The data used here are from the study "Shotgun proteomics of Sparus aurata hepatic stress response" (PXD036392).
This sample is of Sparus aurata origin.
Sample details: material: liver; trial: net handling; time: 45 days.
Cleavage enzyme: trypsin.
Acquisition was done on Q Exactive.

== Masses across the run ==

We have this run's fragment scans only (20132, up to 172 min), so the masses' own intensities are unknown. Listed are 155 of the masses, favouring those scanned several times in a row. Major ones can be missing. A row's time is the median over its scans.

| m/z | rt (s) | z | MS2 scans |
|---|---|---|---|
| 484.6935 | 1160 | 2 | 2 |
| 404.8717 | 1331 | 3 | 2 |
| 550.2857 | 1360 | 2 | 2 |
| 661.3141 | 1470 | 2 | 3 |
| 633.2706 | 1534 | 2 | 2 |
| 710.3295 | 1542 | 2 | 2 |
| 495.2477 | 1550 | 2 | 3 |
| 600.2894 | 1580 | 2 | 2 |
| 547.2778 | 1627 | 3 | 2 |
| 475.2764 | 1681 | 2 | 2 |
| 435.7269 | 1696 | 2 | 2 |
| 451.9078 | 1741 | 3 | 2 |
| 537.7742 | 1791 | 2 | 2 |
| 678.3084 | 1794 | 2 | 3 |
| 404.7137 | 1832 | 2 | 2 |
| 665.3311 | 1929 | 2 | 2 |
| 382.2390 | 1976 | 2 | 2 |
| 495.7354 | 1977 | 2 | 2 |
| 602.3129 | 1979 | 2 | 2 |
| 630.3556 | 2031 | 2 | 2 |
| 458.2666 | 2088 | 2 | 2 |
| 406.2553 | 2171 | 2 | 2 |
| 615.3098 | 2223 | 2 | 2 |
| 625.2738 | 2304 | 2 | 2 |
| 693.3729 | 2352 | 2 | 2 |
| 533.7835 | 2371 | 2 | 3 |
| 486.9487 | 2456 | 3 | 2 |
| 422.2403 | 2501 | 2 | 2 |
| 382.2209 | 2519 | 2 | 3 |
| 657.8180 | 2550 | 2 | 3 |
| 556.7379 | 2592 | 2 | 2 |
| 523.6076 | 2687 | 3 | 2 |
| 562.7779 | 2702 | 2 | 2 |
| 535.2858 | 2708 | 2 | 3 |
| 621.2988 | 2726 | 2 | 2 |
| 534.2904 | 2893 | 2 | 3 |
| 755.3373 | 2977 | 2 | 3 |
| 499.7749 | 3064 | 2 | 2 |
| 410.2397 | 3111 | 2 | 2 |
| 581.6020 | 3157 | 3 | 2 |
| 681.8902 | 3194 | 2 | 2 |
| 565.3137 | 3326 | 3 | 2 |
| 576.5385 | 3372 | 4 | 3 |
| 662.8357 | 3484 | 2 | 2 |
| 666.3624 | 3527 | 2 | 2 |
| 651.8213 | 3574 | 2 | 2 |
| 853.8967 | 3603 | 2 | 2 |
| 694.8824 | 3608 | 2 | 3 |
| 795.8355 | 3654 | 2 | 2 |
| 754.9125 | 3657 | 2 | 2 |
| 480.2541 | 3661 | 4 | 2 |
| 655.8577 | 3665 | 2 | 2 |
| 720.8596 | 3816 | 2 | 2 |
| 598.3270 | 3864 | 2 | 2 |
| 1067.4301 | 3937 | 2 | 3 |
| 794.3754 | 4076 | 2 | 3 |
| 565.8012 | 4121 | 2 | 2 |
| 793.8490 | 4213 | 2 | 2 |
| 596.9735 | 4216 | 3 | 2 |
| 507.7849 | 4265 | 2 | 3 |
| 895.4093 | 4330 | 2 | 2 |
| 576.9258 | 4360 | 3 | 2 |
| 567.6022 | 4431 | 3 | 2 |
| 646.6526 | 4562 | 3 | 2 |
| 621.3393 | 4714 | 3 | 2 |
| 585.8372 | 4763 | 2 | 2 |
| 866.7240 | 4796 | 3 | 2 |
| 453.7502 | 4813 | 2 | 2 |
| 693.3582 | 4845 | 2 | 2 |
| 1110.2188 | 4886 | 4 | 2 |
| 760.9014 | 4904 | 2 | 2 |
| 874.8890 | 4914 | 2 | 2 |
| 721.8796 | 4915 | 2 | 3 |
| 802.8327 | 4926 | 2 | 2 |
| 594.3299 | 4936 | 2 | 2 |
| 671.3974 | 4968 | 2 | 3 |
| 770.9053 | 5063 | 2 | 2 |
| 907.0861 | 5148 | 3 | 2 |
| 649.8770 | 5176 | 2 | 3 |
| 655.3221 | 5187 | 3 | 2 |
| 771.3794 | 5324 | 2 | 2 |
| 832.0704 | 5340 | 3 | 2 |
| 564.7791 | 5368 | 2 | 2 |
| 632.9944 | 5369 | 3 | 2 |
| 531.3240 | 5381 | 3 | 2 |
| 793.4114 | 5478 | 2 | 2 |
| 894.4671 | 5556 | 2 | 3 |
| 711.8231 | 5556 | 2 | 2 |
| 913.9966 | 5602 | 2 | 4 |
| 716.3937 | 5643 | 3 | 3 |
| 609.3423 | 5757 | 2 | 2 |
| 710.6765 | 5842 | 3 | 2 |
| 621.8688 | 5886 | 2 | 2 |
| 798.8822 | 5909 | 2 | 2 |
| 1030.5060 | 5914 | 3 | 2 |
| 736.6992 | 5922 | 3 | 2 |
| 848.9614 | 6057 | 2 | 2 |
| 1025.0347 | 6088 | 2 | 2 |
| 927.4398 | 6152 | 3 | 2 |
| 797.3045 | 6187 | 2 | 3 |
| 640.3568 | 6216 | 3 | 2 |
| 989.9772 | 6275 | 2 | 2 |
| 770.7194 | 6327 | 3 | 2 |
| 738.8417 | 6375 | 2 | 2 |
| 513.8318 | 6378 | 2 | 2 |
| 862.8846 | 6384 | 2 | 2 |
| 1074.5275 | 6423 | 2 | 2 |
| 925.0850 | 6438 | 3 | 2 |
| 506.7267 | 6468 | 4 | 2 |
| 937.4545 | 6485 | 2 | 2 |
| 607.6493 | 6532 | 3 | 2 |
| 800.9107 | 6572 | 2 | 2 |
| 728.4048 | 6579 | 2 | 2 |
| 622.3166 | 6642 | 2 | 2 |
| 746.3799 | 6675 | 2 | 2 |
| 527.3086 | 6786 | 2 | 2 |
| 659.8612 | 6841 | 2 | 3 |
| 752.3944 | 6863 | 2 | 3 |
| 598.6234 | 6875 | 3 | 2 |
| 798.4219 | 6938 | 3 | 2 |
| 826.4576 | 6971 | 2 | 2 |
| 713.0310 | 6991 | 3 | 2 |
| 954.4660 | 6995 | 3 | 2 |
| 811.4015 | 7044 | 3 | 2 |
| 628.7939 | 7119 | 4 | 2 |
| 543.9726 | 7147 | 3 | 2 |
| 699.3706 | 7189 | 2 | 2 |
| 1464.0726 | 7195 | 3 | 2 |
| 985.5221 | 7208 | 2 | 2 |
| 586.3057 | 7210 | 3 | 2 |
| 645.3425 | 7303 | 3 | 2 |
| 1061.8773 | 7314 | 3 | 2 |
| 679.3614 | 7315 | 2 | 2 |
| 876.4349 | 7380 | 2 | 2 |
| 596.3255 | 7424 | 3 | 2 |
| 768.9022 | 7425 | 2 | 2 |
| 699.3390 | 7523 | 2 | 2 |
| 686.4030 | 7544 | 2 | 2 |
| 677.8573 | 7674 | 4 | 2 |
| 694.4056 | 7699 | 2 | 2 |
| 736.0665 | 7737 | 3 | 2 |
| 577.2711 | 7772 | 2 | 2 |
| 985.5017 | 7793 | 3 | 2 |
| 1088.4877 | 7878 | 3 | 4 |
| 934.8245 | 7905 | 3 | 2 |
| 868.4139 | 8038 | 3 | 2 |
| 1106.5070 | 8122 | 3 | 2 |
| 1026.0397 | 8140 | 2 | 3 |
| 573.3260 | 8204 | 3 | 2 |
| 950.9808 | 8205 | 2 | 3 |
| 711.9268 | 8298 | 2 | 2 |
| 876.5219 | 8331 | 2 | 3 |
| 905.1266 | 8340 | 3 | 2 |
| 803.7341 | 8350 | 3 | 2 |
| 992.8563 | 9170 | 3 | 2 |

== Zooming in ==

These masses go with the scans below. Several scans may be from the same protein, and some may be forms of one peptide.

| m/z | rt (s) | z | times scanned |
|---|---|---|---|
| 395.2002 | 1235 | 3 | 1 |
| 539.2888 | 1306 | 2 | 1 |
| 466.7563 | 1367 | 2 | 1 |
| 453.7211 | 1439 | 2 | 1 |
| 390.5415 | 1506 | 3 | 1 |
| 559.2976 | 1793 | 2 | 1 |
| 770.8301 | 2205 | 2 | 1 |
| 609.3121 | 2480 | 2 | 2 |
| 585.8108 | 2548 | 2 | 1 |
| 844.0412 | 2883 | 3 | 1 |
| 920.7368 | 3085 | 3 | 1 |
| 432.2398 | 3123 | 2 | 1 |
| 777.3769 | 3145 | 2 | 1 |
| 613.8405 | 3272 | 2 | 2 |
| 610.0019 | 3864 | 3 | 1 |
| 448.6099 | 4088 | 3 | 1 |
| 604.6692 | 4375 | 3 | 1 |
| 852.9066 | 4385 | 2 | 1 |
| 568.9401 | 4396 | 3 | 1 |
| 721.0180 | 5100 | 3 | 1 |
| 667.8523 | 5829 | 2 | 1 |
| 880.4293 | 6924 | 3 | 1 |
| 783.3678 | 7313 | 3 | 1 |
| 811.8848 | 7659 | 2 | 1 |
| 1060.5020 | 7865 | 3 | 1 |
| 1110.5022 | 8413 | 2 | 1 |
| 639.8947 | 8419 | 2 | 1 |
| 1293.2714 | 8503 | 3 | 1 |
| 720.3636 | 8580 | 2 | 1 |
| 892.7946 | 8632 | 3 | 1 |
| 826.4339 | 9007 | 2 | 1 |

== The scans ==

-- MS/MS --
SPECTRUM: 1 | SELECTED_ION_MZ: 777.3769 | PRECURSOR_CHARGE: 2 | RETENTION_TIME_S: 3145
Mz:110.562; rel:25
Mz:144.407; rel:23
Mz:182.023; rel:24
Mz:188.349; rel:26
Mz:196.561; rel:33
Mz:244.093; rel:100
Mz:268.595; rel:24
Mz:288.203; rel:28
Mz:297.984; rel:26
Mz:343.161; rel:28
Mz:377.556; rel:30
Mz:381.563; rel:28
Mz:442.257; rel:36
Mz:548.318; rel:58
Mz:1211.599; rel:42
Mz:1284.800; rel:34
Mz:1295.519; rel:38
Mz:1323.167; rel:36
Match: DQVTSASSTEPYIR, highly likely, 90%
Protein: Phosphoinositide phospholipase C (PLCD3, A0A671W4B2)
Ions assigned: 244.093 -> b2, 288.203 -> y2, 343.161 -> b3, 548.318 -> y4, 1211.599 -> y11

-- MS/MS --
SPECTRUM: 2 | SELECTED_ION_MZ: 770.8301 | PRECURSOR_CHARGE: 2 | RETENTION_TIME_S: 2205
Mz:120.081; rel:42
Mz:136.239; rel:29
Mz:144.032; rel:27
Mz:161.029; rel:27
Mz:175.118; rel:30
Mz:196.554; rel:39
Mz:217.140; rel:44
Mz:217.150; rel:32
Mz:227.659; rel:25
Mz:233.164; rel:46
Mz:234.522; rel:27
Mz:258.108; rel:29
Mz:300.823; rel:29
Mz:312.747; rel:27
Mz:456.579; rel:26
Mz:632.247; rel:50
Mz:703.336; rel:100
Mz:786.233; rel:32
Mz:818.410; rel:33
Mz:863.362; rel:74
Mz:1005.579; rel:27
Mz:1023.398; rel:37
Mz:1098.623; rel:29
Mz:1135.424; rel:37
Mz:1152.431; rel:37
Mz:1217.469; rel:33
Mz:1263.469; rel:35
Match: LFQEC[Carbamidomethyl]C[Carbamidomethyl]PQSTDR, highly likely, 90%
Protein: Heterogeneous nuclear ribonucleoprotein K (HNRNPK, A0A671V346)
Ions assigned: 120.081 -> imm F, 175.118 -> y1, 233.164 -> a2, 258.108 -> internal-QE, 632.247 -> y10-NH3(2+), 703.336 -> y6, 863.362 -> y7, 1023.398 -> y8, 1135.424 -> y9-NH3, 1152.431 -> y9, 1263.469 -> y10-NH3

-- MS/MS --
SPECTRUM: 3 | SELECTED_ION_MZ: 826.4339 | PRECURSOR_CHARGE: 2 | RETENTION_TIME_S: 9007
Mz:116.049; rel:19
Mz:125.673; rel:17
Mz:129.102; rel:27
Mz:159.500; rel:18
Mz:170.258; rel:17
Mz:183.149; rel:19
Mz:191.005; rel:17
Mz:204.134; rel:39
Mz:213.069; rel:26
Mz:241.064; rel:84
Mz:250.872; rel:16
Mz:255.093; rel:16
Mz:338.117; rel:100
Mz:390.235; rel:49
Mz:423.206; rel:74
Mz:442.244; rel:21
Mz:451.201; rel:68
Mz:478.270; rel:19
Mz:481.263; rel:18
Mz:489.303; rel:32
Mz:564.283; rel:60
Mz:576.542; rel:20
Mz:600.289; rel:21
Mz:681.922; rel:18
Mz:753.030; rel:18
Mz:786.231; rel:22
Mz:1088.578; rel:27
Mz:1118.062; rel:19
Match: C[Pyro-carbamidomethyl]PPLLEDELLVSVGK, more likely than not, 75%; alternatively other, less likely, 25%
Protein: NADP-dependent oxidoreductase domain-containing protein (LOC115595426, A0A671V8K8), if the peptide is right
Ions assigned: 129.102 -> y1-H2O, 204.134 -> y2, 213.069 -> a2, 241.064 -> b2, 338.117 -> b3, 390.235 -> y4, 423.206 -> a4, 451.201 -> b4, 489.303 -> y5, 564.283 -> b5, 1088.578 -> y10

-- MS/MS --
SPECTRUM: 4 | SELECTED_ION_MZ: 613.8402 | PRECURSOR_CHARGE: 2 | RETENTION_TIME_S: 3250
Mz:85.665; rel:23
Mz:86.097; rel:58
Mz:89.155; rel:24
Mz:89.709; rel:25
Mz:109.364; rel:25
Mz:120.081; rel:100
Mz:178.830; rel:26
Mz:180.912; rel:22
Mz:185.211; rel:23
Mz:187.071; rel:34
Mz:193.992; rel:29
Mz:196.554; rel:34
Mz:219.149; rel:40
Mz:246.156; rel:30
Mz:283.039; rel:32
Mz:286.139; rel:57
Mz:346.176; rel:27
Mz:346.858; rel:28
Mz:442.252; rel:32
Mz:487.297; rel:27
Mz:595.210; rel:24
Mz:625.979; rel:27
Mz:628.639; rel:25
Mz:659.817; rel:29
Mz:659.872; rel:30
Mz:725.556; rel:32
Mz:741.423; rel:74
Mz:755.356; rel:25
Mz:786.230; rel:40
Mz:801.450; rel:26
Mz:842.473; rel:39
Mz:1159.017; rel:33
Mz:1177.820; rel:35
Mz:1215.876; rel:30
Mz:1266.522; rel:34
Match: ADVVTPNGLNVK, highly likely, 90%
Protein: Glycogen [starch] synthase (GYS2, A0A671V7A9)
Ions assigned: 86.097 -> imm L/I, 187.071 -> b2, 286.139 -> b3, 741.423 -> y7, 842.473 -> y8

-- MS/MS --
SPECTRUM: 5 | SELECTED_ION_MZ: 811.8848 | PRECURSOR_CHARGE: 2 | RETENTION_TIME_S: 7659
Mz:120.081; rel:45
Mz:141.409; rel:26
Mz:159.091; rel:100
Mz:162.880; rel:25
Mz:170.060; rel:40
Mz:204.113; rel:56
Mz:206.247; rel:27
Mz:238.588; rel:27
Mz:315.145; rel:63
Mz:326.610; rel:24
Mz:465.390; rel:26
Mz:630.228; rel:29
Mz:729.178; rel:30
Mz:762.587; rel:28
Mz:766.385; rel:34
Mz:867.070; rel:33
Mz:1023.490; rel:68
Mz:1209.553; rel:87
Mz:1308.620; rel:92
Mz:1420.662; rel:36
Match: WQVGEQEFEALMR, highly likely, 90%
Protein: Alpha-adducin (ADD1, A0A671VZS0)
Ions assigned: 120.081 -> imm F, 159.091 -> imm W, 315.145 -> b2, 766.385 -> y6, 1023.490 -> y8, 1209.553 -> y10, 1308.620 -> y11

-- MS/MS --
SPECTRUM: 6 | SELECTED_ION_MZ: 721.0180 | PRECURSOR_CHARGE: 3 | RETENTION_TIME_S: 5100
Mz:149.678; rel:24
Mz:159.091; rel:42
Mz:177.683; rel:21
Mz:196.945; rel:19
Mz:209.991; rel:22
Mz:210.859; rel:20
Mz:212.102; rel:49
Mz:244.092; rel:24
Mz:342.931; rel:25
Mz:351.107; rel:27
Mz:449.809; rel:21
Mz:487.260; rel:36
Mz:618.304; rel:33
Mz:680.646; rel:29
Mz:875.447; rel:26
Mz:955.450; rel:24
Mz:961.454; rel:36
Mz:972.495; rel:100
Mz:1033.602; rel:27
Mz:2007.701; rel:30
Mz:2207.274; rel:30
Match: NEGTVTAAPNFSPSGDAAVLDK, about even, 60%; alternatively other, about even, 40%
Protein: Annexin (ANXA1, A0A671W6F6), if the peptide is right
Ions assigned: 244.092 -> b2, 875.447 -> y9, 955.450 -> b10, 972.495 -> y10

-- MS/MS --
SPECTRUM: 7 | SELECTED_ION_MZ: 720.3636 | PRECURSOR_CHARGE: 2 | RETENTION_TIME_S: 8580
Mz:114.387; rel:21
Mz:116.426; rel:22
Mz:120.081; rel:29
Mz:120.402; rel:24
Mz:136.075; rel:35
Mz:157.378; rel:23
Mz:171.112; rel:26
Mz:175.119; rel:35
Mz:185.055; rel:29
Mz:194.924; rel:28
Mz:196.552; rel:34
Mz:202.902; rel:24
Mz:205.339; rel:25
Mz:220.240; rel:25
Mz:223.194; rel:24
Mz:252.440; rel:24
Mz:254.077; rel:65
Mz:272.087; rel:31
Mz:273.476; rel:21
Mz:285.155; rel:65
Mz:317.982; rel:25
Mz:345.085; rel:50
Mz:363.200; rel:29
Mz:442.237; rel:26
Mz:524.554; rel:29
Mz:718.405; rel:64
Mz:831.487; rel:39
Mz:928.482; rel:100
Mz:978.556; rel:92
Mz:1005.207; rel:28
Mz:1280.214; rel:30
Match: DC[Carbamidomethyl]SVFIEILSTR, highly likely, 90%
Protein: Annexin (ANXA1, A0A671W6F6)
Ions assigned: 120.081 -> imm F, 175.119 -> y1, 345.085 -> b3-H2O, 363.200 -> y3, 718.405 -> y6, 831.487 -> y7, 978.556 -> y8

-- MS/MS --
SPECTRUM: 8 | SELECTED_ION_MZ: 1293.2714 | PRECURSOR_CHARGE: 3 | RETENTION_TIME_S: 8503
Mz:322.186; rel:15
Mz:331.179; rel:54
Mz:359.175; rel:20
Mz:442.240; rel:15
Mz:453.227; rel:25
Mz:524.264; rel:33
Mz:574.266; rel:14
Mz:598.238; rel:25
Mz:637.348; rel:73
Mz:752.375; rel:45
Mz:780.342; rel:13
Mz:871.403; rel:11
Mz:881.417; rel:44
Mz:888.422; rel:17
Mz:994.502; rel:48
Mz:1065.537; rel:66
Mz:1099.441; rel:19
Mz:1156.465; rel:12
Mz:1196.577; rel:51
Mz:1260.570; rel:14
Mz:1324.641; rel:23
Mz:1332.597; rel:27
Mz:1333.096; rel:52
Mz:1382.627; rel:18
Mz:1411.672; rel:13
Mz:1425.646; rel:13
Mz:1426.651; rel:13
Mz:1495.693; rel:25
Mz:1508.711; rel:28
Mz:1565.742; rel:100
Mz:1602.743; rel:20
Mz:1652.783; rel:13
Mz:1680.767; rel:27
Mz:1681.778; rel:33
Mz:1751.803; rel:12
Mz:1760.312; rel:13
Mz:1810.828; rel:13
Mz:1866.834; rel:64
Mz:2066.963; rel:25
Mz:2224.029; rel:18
Match: MGAVSQTNVNLVGSHC[Carbamidomethyl]GVSIGEDGPSQMALEDLAMFR, almost certain, 99%
Protein: Transketolase (TKTL2, A0A671UQV0)
Ions assigned: 322.186 -> y2, 331.179 -> a4, 359.175 -> b4, 453.227 -> y3, 524.264 -> y4, 574.266 -> b6, 637.348 -> y5, 752.375 -> y6, 871.403 -> b9-NH3, 881.417 -> y7, 888.422 -> b9, 994.502 -> y8, 1065.537 -> y9, 1196.577 -> y10, 1260.570 -> y23(2+), 1324.641 -> y11, 1332.597 -> y25(2+), 1333.096 -> b27-NH3(2+), 1411.672 -> y12, 1495.693 -> y28(2+), 1508.711 -> y13, 1565.742 -> y14, 1652.783 -> y31(2+), 1680.767 -> y15, 1681.778 -> y15+i, 1751.803 -> y33-NH3(2+), 1760.312 -> y33(2+), 1866.834 -> y17, 2066.963 -> y19

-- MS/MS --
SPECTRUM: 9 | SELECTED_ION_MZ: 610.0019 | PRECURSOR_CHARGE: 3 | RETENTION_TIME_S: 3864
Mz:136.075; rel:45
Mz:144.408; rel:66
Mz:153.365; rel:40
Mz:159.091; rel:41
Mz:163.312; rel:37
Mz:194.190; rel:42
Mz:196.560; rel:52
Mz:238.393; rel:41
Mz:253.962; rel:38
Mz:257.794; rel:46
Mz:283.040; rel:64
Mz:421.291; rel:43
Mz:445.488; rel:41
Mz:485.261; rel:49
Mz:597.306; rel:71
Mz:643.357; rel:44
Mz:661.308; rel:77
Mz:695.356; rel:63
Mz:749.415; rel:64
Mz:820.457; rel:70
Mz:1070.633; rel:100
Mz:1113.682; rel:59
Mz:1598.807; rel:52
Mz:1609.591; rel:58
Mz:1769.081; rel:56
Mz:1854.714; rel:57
Match: ILIRPIYSNPPM[Oxidation]NGAR, about even, 60%; alternatively other, about even, 40%
Protein: Aspartate aminotransferase (GOT2, A0A671UCE4), if the peptide is right
Ions assigned: 136.075 -> imm Y, 597.306 -> y6-CH4SO, 661.308 -> y6, 1070.633 -> b9

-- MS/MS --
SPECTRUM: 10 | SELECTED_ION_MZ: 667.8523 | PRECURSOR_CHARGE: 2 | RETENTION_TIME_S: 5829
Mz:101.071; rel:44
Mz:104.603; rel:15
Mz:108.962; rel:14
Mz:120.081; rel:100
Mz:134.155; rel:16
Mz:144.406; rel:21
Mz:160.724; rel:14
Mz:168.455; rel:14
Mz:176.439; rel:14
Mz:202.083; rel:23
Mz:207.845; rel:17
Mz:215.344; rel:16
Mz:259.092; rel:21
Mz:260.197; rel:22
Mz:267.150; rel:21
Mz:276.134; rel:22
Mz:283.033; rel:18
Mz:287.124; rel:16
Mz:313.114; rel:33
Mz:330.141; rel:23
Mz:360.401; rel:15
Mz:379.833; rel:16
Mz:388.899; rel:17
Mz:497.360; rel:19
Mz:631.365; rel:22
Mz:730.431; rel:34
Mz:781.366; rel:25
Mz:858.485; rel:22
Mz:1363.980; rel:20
Match: SNQFQVEELLK, almost certain, 99%
Protein: AIG1-type G domain-containing protein (A0A671UPI2)
Ions assigned: 101.071 -> imm Q, 120.081 -> imm F, 202.083 -> b2, 259.092 -> internal-EE, 260.197 -> y2, 276.134 -> internal-QF, 313.114 -> b3-NH3, 330.141 -> b3, 631.365 -> y5, 730.431 -> y6, 858.485 -> y7

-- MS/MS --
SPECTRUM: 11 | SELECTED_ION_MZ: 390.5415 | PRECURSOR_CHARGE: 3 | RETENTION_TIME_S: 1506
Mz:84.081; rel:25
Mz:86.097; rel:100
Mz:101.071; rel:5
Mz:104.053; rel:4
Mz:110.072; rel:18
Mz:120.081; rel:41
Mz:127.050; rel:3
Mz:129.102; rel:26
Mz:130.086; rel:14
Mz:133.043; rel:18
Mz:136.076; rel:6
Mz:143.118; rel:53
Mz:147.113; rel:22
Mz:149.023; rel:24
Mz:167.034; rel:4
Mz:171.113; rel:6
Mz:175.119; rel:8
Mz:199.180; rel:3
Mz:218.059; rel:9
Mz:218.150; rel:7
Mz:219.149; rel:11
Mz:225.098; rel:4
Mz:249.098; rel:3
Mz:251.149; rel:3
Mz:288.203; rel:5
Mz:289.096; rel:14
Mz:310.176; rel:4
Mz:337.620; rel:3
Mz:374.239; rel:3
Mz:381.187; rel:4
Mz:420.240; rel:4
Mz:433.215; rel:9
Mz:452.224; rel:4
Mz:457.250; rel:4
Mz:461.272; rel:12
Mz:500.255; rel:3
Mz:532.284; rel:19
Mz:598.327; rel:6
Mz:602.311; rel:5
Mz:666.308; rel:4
Match: GLC[Carbamidomethyl]GAIHSGVAK, almost certain, 99%
Protein: ATP synthase subunit gamma (ATP5F1C, A0A671XV82)
Ions assigned: 84.081 -> imm K-NH3, 86.097 -> imm L/I, 110.072 -> imm H, 129.102 -> y1-H2O, 130.086 -> y1-NH3, 133.043 -> imm C(cam), 143.118 -> a2, 147.113 -> y1, 171.113 -> b2, 218.059 -> internal-C[Carbamidomethyl]G, 218.150 -> y2, 225.098 -> internal-HS, 251.149 -> internal-IH, 289.096 -> internal-C[Carbamidomethyl]GA, 374.239 -> y4, 381.187 -> internal-HSGV, 420.240 -> y9(2+), 461.272 -> y5, 500.255 -> y10(2+), 598.327 -> y6

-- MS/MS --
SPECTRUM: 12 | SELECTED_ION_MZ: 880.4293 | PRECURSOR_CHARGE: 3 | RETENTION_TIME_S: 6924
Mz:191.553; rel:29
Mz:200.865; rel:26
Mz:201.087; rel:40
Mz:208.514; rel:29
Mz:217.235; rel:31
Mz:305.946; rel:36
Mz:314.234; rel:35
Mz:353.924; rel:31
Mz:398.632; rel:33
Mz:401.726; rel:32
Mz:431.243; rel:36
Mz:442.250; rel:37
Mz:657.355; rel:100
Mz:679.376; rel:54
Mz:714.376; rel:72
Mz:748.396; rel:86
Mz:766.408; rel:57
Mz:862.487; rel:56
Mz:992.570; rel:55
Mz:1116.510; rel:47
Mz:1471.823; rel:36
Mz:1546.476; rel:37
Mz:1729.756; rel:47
Match: HTVEVLSLLSDEAETDDAGPGENLK, highly likely, 90%
Protein: G1 to S phase transition 1, like (gspt1l, A0A671V5N6)
Ions assigned: 201.087 -> internal-EA, 431.243 -> b8-H2O(2+), 657.355 -> y6, 679.376 -> b6, 714.376 -> y7, 748.396 -> b7-H2O, 766.408 -> b7, 992.570 -> b9, 1116.510 -> y11

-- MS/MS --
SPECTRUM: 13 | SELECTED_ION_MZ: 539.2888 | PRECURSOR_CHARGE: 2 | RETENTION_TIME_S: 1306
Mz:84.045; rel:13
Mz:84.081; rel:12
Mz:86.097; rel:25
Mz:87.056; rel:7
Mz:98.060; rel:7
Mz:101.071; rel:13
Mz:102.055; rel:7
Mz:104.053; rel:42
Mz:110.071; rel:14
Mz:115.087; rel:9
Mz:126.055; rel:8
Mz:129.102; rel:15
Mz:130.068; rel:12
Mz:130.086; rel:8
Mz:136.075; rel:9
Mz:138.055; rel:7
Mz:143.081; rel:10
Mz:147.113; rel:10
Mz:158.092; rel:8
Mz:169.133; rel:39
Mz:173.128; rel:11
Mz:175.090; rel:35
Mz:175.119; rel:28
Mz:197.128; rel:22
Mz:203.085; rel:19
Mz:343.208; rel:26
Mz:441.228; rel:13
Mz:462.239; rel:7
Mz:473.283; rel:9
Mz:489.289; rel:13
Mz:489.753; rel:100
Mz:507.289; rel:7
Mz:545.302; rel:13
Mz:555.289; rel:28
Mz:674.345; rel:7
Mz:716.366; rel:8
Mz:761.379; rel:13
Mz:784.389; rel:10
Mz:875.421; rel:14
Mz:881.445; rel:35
Match: VPPTQPDAPR, almost certain, 99%
Protein: G1 to S phase transition 1, like (gspt1l, A0A671V5N6)
Ions assigned: 84.045 -> imm Q-NH3, 101.071 -> imm Q, 158.092 -> y1-NH3, 169.133 -> a2, 175.119 -> y1, 197.128 -> b2, 343.208 -> y3, 441.228 -> y8(2+), 489.753 -> y9(2+), 555.289 -> y5, 784.389 -> y7, 881.445 -> y8
Likely interfering peptide: MANSEEQLR (2+, m/z 539.25): 203.085 -> b2, 545.302 -> y4, 674.345 -> y5, 761.379 -> y6, 875.421 -> y7

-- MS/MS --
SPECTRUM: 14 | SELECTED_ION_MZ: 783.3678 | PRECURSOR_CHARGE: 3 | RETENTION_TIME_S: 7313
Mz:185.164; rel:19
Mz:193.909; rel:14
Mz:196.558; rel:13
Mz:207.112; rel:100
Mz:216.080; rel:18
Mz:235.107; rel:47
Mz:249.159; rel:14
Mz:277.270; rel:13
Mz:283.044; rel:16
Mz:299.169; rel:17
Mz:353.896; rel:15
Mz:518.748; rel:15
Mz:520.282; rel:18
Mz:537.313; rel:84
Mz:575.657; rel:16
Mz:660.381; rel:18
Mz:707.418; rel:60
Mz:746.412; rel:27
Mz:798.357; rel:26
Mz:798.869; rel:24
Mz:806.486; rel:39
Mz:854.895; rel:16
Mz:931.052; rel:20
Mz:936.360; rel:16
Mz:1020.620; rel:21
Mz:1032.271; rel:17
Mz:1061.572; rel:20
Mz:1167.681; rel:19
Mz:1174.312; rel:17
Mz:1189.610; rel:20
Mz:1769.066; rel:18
Match: SFEYILC[Carbamidomethyl]MDESNLSELNRK, highly likely, 90%
Protein: Low molecular weight phosphotyrosine protein phosphatase (ACP1, A0A671XJT3)
Ions assigned: 207.112 -> a2, 235.107 -> b2, 746.412 -> y6, 798.357 -> y13(2+), 854.895 -> y14(2+), 1189.610 -> y10
Likely interfering peptide: VLGQFTLVGIPPAPR (2+, m/z 782.96): 537.313 -> y5, 707.418 -> y7, 806.486 -> y8, 1020.620 -> y10, 1167.681 -> y11

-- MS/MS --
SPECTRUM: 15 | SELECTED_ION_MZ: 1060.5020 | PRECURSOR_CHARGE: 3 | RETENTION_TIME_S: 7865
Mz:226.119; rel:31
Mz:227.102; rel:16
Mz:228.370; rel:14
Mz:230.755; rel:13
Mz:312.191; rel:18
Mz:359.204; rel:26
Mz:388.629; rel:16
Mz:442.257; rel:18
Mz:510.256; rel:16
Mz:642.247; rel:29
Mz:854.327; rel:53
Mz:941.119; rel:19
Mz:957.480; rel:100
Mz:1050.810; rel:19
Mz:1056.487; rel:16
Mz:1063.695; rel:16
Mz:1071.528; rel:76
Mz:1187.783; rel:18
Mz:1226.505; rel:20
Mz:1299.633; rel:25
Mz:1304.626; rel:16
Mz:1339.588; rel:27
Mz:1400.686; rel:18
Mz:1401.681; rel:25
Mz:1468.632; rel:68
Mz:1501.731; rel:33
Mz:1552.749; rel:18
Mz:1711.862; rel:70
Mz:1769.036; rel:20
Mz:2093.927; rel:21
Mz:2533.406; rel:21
Match: MQHMNPDPQFIEPITTDINPEC[Carbamidomethyl]LVSPR, highly likely, 90%
Protein: FERM domain containing kindlin 2 (FERMT2, A0A671UYN8)
Ions assigned: 226.119 -> internal-PQ, 227.102 -> internal-EP, 312.191 -> internal-PIT, 359.204 -> y3, 642.247 -> b5, 854.327 -> b7, 957.480 -> y8, 1071.528 -> y9, 1226.505 -> b10, 1299.633 -> y11, 1339.588 -> b11, 1400.686 -> y12, 1401.681 -> y12+i, 1468.632 -> b12, 1501.731 -> y13, 1711.862 -> y15

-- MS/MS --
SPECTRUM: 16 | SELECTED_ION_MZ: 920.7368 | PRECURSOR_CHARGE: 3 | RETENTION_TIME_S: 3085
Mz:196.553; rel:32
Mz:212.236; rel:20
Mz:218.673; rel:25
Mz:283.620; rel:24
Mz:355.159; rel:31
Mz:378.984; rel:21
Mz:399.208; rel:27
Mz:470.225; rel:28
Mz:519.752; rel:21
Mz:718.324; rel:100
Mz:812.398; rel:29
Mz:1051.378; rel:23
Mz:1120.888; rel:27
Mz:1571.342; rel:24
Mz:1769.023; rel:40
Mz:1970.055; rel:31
Match: DPTKPIC[Carbamidomethyl]PEQMSNDAETQPDEKTE, about even, 60%; alternatively other, about even, 40%
Protein: Uncharacterized protein (A0A671U2A2), if the peptide is right
Ions assigned: 355.159 -> internal-PEQ, 470.225 -> internal-PDEK, 519.752 -> b9(2+), 718.324 -> y6, 812.398 -> b7

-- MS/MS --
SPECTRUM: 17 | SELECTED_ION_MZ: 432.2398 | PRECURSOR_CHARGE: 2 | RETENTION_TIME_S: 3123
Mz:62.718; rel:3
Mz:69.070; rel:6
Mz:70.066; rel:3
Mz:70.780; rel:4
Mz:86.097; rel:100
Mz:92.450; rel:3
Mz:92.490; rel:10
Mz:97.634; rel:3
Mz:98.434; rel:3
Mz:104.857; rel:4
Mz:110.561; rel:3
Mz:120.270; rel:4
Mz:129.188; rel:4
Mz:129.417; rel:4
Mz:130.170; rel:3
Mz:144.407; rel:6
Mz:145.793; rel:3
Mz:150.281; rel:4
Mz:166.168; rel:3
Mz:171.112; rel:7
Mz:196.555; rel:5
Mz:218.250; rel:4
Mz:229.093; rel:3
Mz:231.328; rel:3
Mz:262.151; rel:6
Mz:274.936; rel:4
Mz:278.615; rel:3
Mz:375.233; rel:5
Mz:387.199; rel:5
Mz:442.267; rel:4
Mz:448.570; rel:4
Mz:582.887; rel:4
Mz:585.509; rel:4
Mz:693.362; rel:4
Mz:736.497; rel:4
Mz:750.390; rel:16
Match: IGGNFLSR, almost certain, 98%
Protein: Aspartate aminotransferase (GOT2, A0A671UCE4)
Ions assigned: 86.097 -> imm L/I, 171.112 -> b2, 229.093 -> internal-GGN, 262.151 -> y2, 375.233 -> y3, 693.362 -> y6, 750.390 -> y7

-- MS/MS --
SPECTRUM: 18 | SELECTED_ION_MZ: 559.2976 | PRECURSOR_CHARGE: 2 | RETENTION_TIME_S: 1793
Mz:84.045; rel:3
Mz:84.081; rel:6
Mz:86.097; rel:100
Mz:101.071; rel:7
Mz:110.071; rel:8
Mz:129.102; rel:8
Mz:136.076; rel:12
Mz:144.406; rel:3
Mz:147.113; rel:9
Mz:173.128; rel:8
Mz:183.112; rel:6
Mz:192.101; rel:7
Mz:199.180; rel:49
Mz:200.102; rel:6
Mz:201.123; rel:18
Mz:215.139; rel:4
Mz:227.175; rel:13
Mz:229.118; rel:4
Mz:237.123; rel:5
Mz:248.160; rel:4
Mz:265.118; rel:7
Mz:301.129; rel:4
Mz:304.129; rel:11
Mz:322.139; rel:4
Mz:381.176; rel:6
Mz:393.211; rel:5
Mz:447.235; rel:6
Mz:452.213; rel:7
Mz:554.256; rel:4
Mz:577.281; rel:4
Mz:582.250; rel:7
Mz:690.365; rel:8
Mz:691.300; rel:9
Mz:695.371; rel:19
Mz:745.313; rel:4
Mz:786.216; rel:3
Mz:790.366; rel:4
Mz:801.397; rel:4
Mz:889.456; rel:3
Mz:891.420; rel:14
Match: IITVEDHYK, almost certain, 99%
Protein: Transketolase (TKTL2, A0A671UQV0)
Ions assigned: 84.045 -> imm E-H2O, 84.081 -> imm K-NH3, 86.097 -> imm L/I, 110.071 -> imm H, 129.102 -> y1-H2O, 136.076 -> imm Y, 147.113 -> y1, 173.128 -> internal-TV-CO, 183.112 -> internal-TV-H2O, 199.180 -> a2, 201.123 -> internal-TV, 215.139 -> internal-IT, 227.175 -> b2, 229.118 -> internal-VE, 301.129 -> internal-HY, 447.235 -> y3, 691.300 -> y5, 790.366 -> y6, 891.420 -> y7

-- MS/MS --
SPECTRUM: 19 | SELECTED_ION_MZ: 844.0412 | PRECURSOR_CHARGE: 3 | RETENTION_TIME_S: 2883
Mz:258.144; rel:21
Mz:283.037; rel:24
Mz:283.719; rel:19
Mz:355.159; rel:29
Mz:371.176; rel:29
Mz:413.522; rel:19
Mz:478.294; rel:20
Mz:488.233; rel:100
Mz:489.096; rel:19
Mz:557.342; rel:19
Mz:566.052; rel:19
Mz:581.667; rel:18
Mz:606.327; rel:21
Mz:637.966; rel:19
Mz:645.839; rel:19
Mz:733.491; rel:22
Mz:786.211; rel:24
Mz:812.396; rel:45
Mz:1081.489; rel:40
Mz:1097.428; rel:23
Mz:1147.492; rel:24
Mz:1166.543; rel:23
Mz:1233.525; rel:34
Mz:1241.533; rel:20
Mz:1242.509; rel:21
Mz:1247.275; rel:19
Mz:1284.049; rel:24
Match: DPTKPIC[Carbamidomethyl]PEQMSNDAETQPDEK, about even, 60%; alternatively other, about even, 40%
Protein: Uncharacterized protein (A0A671U2A2), if the peptide is right
Ions assigned: 258.144 -> y2-H2O, 355.159 -> internal-PEQ, 371.176 -> internal-PIC[Carbamidomethyl], 488.233 -> y4, 812.396 -> b7, 1166.543 -> b10, 1233.525 -> y11

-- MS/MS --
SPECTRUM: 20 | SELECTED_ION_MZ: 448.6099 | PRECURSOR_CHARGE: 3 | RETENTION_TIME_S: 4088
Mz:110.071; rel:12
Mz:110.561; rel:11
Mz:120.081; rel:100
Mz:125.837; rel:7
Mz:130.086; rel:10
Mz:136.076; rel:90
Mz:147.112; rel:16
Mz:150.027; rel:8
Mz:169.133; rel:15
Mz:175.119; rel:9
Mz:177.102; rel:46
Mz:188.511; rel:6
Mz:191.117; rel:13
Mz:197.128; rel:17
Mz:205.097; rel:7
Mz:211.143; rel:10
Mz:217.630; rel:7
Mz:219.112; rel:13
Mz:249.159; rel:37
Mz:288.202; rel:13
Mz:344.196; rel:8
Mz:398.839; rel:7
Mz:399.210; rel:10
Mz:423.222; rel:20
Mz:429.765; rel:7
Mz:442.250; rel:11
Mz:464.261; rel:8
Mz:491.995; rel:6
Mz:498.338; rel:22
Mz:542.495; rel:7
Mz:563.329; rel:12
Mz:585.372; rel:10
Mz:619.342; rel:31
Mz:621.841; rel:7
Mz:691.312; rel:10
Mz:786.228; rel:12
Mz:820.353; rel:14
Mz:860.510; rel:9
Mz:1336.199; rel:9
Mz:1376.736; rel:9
Match: GAVHVVPVSPILR, highly likely, 90%
Protein: Coagulation factor VIIi (F7, A0A671UHZ2)
Ions assigned: 110.071 -> imm H, 175.119 -> y1, 288.202 -> y2, 464.261 -> b5, 498.338 -> y4, 563.329 -> b6, 585.372 -> y5

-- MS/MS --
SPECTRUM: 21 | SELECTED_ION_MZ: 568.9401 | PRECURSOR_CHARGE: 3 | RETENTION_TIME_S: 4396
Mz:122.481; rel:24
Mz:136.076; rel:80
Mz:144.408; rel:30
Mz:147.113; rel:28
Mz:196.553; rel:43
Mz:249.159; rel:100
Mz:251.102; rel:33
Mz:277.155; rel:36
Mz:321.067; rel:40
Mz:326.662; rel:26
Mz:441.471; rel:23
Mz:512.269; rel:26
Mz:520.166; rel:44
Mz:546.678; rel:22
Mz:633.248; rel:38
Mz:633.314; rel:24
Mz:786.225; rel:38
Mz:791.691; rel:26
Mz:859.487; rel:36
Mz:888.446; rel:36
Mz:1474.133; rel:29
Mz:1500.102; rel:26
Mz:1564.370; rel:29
Match: C[Carbamidomethyl]C[Carbamidomethyl]AQLALGNDNEVLK, highly likely, 90%
Protein: Aspartate aminotransferase (GOT2, A0A671UCE4)
Ions assigned: 147.113 -> y1, 321.067 -> b2, 520.166 -> b4, 633.248 -> b5, 888.446 -> y8

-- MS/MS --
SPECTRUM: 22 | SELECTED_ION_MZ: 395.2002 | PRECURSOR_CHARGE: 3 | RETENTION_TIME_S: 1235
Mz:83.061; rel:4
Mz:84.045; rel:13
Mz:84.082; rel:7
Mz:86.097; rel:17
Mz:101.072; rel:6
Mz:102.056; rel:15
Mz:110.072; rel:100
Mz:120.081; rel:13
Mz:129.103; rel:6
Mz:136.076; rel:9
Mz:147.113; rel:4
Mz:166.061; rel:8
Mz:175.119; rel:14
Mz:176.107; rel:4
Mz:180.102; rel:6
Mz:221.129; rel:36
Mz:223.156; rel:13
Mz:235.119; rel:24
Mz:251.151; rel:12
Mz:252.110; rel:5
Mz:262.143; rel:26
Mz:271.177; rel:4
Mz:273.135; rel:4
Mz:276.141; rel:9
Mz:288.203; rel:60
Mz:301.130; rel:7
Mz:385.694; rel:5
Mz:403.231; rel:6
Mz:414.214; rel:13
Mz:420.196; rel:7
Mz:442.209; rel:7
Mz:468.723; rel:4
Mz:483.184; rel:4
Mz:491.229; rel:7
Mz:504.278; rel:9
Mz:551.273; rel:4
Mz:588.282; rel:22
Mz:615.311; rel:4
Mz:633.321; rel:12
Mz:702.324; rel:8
Match: HIYHETDLR, almost certain, 99%
Protein: NADP-dependent oxidoreductase domain-containing protein (LOC115595426, A0A671V8K8)
Ions assigned: 84.045 -> imm E-H2O, 86.097 -> imm L/I, 102.056 -> imm E, 110.072 -> imm H, 136.076 -> imm Y, 175.119 -> y1, 223.156 -> a2, 251.151 -> b2, 271.177 -> y2-NH3, 273.135 -> internal-YH-CO, 276.141 -> b4(2+), 288.203 -> y2, 301.130 -> internal-YH, 385.694 -> y6(2+), 403.231 -> y3, 414.214 -> b3, 483.184 -> internal-HETD, 504.278 -> y4, 551.273 -> b4, 615.311 -> y5-H2O, 633.321 -> y5

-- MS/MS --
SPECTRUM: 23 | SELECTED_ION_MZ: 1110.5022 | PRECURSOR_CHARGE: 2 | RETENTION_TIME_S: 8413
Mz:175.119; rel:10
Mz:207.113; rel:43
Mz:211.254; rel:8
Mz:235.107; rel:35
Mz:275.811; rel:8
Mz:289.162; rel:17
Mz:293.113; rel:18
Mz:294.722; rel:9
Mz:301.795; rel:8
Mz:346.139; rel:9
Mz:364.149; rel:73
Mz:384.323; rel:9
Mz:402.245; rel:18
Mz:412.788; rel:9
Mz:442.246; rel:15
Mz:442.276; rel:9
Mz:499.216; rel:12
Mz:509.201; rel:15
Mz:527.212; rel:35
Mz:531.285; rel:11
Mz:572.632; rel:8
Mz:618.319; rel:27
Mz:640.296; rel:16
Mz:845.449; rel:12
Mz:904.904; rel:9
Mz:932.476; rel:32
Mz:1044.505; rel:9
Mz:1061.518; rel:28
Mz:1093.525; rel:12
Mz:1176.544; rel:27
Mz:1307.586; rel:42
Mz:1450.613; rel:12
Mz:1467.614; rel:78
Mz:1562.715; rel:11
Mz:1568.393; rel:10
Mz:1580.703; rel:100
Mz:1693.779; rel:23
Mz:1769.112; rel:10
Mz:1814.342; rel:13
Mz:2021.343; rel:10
Compared with scan 14, this peptide measures about 128.09 Da lighter. Shared peaks include that scan's b2. Moved by the same mass: that scan's y6 to 618.319 (y5 here), y10 to 1061.518 (y9 here).
Match: SFEYILC[Carbamidomethyl]MDESNLSELNR, almost certain, 99%
Protein: Low molecular weight phosphotyrosine protein phosphatase (ACP1, A0A671XJT3)
Ions assigned: 175.119 -> y1, 207.113 -> a2, 235.107 -> b2, 289.162 -> y2, 293.113 -> internal-EY, 346.139 -> b3-H2O, 364.149 -> b3, 402.245 -> y3, 499.216 -> a4, 509.201 -> b4-H2O, 527.212 -> b4, 531.285 -> y4, 618.319 -> y5, 640.296 -> b5, 845.449 -> y7, 932.476 -> y8, 1061.518 -> y9, 1176.544 -> y10, 1307.586 -> y11, 1467.614 -> y12, 1580.703 -> y13, 1693.779 -> y14

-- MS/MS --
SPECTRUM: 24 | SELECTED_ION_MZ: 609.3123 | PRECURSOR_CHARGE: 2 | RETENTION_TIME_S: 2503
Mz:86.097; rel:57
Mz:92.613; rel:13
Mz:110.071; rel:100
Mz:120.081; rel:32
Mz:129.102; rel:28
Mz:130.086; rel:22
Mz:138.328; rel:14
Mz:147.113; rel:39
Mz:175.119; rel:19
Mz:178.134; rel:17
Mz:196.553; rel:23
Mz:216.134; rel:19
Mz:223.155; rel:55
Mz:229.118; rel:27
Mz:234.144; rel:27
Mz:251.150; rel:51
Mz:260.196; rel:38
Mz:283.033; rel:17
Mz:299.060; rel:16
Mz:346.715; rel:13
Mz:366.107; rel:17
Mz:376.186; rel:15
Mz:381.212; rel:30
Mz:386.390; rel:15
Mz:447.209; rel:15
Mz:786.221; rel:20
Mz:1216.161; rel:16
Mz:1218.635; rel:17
Match: unknown

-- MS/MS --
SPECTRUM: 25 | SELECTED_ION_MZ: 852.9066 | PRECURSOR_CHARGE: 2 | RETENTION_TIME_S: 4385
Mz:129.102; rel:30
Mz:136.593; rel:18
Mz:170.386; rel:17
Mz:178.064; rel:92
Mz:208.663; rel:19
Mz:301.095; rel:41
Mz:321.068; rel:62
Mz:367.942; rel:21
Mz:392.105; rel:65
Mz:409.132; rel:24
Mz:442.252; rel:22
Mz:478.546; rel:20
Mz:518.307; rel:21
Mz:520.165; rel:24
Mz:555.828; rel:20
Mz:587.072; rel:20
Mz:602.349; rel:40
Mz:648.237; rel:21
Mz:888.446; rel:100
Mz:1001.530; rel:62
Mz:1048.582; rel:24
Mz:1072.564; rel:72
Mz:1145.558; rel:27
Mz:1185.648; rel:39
The same neutral mass as scan 21, at another charge and at about the same time. The peaks in common include that scan's b2, b4 and y8.
Match: C[Carbamidomethyl]C[Carbamidomethyl]AQLALGNDNEVLK, almost certain, 99%
Protein: Aspartate aminotransferase (GOT2, A0A671UCE4)
Ions assigned: 129.102 -> y1-H2O, 321.068 -> b2, 392.105 -> b3, 520.165 -> b4, 602.349 -> y5, 888.446 -> y8, 1001.530 -> y9, 1072.564 -> y10, 1185.648 -> y11

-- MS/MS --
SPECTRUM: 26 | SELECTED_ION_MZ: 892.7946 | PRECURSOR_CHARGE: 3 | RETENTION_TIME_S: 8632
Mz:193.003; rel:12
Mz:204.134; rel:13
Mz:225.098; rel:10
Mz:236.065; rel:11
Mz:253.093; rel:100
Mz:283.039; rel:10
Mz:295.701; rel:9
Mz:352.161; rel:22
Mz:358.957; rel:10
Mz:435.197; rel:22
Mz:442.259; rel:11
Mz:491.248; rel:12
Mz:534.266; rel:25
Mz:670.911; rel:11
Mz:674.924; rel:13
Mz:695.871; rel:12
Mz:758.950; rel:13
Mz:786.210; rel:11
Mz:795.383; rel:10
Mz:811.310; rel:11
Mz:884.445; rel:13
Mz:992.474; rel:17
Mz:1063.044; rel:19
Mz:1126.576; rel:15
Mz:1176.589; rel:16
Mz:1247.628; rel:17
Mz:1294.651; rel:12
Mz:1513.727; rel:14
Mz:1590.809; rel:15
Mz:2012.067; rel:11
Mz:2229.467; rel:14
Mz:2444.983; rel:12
Match: DHVTVIGAGVTLHEALAAADMLASEGK, highly likely, 90%
Protein: Transketolase (TKTL2, A0A671UQV0)
Ions assigned: 204.134 -> y2, 225.098 -> a2, 253.093 -> b2, 352.161 -> b3, 435.197 -> b4-H2O, 491.248 -> y5, 534.266 -> b5-H2O, 992.474 -> y10, 1063.044 -> y22(2+), 1176.589 -> y12, 1247.628 -> y13, 1513.727 -> y15

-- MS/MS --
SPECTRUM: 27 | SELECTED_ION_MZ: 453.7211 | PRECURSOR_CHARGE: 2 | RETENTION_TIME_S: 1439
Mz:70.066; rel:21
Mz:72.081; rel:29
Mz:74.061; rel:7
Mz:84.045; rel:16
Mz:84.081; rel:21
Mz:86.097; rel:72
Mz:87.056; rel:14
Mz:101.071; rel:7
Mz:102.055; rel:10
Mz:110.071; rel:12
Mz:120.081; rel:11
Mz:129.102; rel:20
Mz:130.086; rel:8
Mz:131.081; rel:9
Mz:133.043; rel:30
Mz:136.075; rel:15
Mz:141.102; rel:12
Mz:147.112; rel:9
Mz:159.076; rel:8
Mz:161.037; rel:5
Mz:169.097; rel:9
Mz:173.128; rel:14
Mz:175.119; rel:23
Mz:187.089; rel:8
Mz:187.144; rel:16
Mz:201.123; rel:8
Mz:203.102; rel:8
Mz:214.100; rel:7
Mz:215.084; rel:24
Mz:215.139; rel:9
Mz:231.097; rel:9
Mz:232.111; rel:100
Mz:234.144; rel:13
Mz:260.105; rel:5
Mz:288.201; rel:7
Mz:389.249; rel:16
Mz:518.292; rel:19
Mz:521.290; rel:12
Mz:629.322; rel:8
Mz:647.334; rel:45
Match: C[Carbamidomethyl]VEETLR, almost certain, 99%
Protein: Thioredoxin-dependent peroxide reductase, mitochondrial (PRDX3, A0A671XM95)
Ions assigned: 72.081 -> imm V, 74.061 -> imm T, 84.045 -> imm E-H2O, 86.097 -> imm L/I, 102.055 -> imm E, 133.043 -> a1, 175.119 -> y1, 187.144 -> internal-TL-CO, 203.102 -> internal-ET-CO, 215.139 -> internal-TL, 231.097 -> internal-ET, 232.111 -> a2, 260.105 -> b2, 288.201 -> y2, 389.249 -> y3, 518.292 -> y4, 629.322 -> y5-H2O, 647.334 -> y5

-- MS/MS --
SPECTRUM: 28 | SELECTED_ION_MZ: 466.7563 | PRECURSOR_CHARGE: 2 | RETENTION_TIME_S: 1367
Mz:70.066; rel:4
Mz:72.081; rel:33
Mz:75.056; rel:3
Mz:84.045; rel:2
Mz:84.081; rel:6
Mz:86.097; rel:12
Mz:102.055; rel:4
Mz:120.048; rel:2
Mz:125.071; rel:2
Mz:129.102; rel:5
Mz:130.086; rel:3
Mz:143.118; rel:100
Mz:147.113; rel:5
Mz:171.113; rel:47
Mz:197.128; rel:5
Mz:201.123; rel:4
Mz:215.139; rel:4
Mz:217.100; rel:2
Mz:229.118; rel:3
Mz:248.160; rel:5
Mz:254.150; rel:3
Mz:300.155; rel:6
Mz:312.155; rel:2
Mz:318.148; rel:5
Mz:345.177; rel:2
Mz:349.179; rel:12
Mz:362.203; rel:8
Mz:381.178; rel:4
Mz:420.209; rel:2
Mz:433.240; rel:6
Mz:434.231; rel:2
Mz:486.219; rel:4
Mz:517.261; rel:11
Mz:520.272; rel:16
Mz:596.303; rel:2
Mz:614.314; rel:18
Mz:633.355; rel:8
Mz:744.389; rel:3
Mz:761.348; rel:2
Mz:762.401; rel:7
Match: AVELSANTK, almost certain, 99%
Protein: Transketolase (TKTL2, A0A671UQV0)
Ions assigned: 72.081 -> imm V, 84.045 -> imm E-H2O, 84.081 -> imm K-NH3, 86.097 -> imm L/I, 102.055 -> imm E, 129.102 -> y1-H2O, 130.086 -> y1-NH3, 143.118 -> a2, 147.113 -> y1, 171.113 -> b2, 201.123 -> internal-LS, 229.118 -> internal-VE, 248.160 -> y2, 300.155 -> b3, 345.177 -> y3-NH3, 362.203 -> y3, 433.240 -> y4, 520.272 -> y5, 633.355 -> y6, 744.389 -> y7-H2O, 762.401 -> y7

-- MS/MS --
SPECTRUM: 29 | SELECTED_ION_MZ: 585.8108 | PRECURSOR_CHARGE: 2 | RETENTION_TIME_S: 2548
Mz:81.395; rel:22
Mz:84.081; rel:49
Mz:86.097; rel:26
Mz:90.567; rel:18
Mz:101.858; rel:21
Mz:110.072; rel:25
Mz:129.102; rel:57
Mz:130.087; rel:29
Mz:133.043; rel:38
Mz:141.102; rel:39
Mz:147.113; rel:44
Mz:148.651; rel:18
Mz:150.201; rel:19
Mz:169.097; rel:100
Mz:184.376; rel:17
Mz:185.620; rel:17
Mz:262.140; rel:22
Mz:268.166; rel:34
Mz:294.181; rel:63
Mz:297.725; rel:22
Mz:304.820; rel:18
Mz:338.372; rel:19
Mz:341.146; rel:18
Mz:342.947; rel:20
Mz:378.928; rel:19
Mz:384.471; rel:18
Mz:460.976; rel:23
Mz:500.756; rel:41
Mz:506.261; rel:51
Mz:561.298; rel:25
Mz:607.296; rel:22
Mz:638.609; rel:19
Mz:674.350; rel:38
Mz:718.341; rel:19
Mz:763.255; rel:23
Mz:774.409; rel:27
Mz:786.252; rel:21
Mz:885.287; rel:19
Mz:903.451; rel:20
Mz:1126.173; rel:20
Match: PAVTQPAPDFK, almost certain, 99%
Protein: Thioredoxin-dependent peroxide reductase, mitochondrial (PRDX3, A0A671XM95)
Ions assigned: 84.081 -> imm K-NH3, 129.102 -> y1-H2O, 130.087 -> y1-NH3, 141.102 -> a2, 147.113 -> y1, 169.097 -> b2, 268.166 -> b3, 294.181 -> y2, 506.261 -> y4, 674.350 -> y6, 903.451 -> y8

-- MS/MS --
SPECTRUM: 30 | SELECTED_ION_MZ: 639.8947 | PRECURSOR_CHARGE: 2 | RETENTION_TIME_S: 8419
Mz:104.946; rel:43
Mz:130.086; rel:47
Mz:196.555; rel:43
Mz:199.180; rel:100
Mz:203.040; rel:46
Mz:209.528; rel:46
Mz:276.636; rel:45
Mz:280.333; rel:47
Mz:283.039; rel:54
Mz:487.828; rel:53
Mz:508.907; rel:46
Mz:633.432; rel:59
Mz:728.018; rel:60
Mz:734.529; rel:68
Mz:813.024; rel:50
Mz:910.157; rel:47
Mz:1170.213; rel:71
Match: LLQQYLFLLK, about even, 60%; alternatively other, about even, 40%
Protein: Peroxisomal membrane protein 2 (PXMP2, A0A671XCY6), if the peptide is right
Ions assigned: 130.086 -> y1-NH3, 199.180 -> a2, 633.432 -> y5

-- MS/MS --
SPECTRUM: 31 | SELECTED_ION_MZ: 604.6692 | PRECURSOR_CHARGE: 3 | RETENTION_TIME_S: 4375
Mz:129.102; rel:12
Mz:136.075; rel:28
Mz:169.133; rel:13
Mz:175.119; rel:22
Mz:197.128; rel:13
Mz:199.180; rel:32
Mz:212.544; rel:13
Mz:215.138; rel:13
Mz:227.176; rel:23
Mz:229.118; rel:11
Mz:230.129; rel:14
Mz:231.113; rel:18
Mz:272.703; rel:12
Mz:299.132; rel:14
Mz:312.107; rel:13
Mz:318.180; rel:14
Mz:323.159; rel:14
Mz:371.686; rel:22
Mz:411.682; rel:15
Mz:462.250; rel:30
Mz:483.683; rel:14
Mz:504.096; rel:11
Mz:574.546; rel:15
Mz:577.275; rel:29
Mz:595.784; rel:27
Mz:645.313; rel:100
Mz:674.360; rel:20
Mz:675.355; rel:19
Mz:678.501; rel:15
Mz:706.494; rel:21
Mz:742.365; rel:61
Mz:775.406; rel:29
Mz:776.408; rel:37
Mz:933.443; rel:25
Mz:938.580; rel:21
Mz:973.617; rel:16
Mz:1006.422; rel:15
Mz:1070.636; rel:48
Match: ILIRPIYSNPPMNGAR, highly likely, 90%
Protein: Aspartate aminotransferase (GOT2, A0A671UCE4)
Ions assigned: 136.075 -> imm Y, 175.119 -> y1, 199.180 -> a2, 227.176 -> b2, 299.132 -> internal-SNP, 323.159 -> y6(2+), 371.686 -> y7(2+), 645.313 -> y6, 678.501 -> a6, 706.494 -> b6, 742.365 -> y7, 775.406 -> b14-NH3(2+), 938.580 -> b8-H2O, 1070.636 -> b9

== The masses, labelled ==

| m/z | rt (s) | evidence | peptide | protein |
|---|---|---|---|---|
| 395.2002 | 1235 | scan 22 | HIYHETDLR | NADP-dependent oxidoreductase domain-containing protein (A0A671V8K8) |
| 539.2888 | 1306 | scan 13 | VPPTQPDAPR | gspt1l |
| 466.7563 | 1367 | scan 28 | AVELSANTK | TKTL2 |
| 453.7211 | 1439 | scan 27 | C[Carbamidomethyl]VEETLR | PRDX3 |
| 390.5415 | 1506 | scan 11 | GLC[Carbamidomethyl]GAIHSGVAK | ATP5F1C |
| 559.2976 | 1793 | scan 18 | IITVEDHYK | TKTL2 |
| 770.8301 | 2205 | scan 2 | LFQEC[Carbamidomethyl]C[Carbamidomethyl]PQSTDR | HNRNPK |
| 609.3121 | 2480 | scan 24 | unknown | - |
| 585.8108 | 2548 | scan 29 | PAVTQPAPDFK | PRDX3 |
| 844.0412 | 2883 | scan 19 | DPTKPIC[Carbamidomethyl]PEQMSNDAETQPDEK (uncertain) | Uncharacterized protein (A0A671U2A2), if the peptide is right |
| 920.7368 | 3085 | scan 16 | DPTKPIC[Carbamidomethyl]PEQMSNDAETQPDEKTE (uncertain) | Uncharacterized protein (A0A671U2A2), if the peptide is right |
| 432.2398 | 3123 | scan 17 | IGGNFLSR | GOT2 |
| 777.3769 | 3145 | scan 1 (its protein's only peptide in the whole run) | DQVTSASSTEPYIR | PLCD3 (rests on one peptide) |
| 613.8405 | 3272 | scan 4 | ADVVTPNGLNVK | GYS2 |
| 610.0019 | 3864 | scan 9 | ILIRPIYSNPPM[Oxidation]NGAR (uncertain) | GOT2, if the peptide is right |
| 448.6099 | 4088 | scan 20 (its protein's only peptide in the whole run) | GAVHVVPVSPILR | Coagulation factor VIIi (A0A671UHZ2) (rests on one peptide) |
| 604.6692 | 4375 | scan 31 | ILIRPIYSNPPMNGAR | GOT2 |
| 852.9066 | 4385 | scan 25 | C[Carbamidomethyl]C[Carbamidomethyl]AQLALGNDNEVLK | GOT2 |
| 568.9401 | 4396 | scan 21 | C[Carbamidomethyl]C[Carbamidomethyl]AQLALGNDNEVLK | GOT2 |
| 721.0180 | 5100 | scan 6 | NEGTVTAAPNFSPSGDAAVLDK (uncertain) | ANXA1, if the peptide is right |
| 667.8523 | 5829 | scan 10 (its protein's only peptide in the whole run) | SNQFQVEELLK | AIG1-type G domain-containing protein (A0A671UPI2) (rests on one peptide) |
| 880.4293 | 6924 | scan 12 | HTVEVLSLLSDEAETDDAGPGENLK | gspt1l |
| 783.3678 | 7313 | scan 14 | SFEYILC[Carbamidomethyl]MDESNLSELNRK | ACP1 |
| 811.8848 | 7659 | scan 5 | WQVGEQEFEALMR | ADD1 |
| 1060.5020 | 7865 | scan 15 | MQHMNPDPQFIEPITTDINPEC[Carbamidomethyl]LVSPR | FERMT2 |
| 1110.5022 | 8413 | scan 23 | SFEYILC[Carbamidomethyl]MDESNLSELNR | ACP1 |
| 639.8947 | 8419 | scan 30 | LLQQYLFLLK (uncertain) | PXMP2, if the peptide is right |
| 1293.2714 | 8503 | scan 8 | MGAVSQTNVNLVGSHC[Carbamidomethyl]GVSIGEDGPSQMALEDLAMFR | TKTL2 |
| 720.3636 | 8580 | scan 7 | DC[Carbamidomethyl]SVFIEILSTR | ANXA1 |
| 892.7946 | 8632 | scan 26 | DHVTVIGAGVTLHEALAAADMLASEGK | TKTL2 |
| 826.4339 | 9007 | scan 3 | C[Pyro-carbamidomethyl]PPLLEDELLVSVGK (uncertain) | NADP-dependent oxidoreductase domain-containing protein (A0A671V8K8), if the peptide is right |

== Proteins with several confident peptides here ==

- Scans 8, 18, 26 and 28: 4 peptides of Transketolase (TKTL2, A0A671UQV0). These scans cover residues 406-442, 461-469, 505-531 and 560-568 of its 626 residues.
- Scans 12 and 13: 2 peptides of G1 to S phase transition 1, like (gspt1l, A0A671V5N6). These scans cover residues 139-148 and 416-440 of its 576 residues.
- Scans 14 and 23: 2 peptides of Low molecular weight phosphotyrosine protein phosphatase (ACP1, A0A671XJT3). These scans cover residues 123-141 of its 196 residues.
- Scans 17, 21, 25 and 31: 3 peptides of Aspartate aminotransferase (GOT2, A0A671UCE4). These scans cover residues 106-120, 138-145 and 308-323 of its 428 residues. Scan 9 may belong here too.
- Scans 27 and 29: 2 peptides of Thioredoxin-dependent peroxide reductase, mitochondrial (PRDX3, A0A671XM95). These scans cover residues 75-85 and 220-226 of its 267 residues.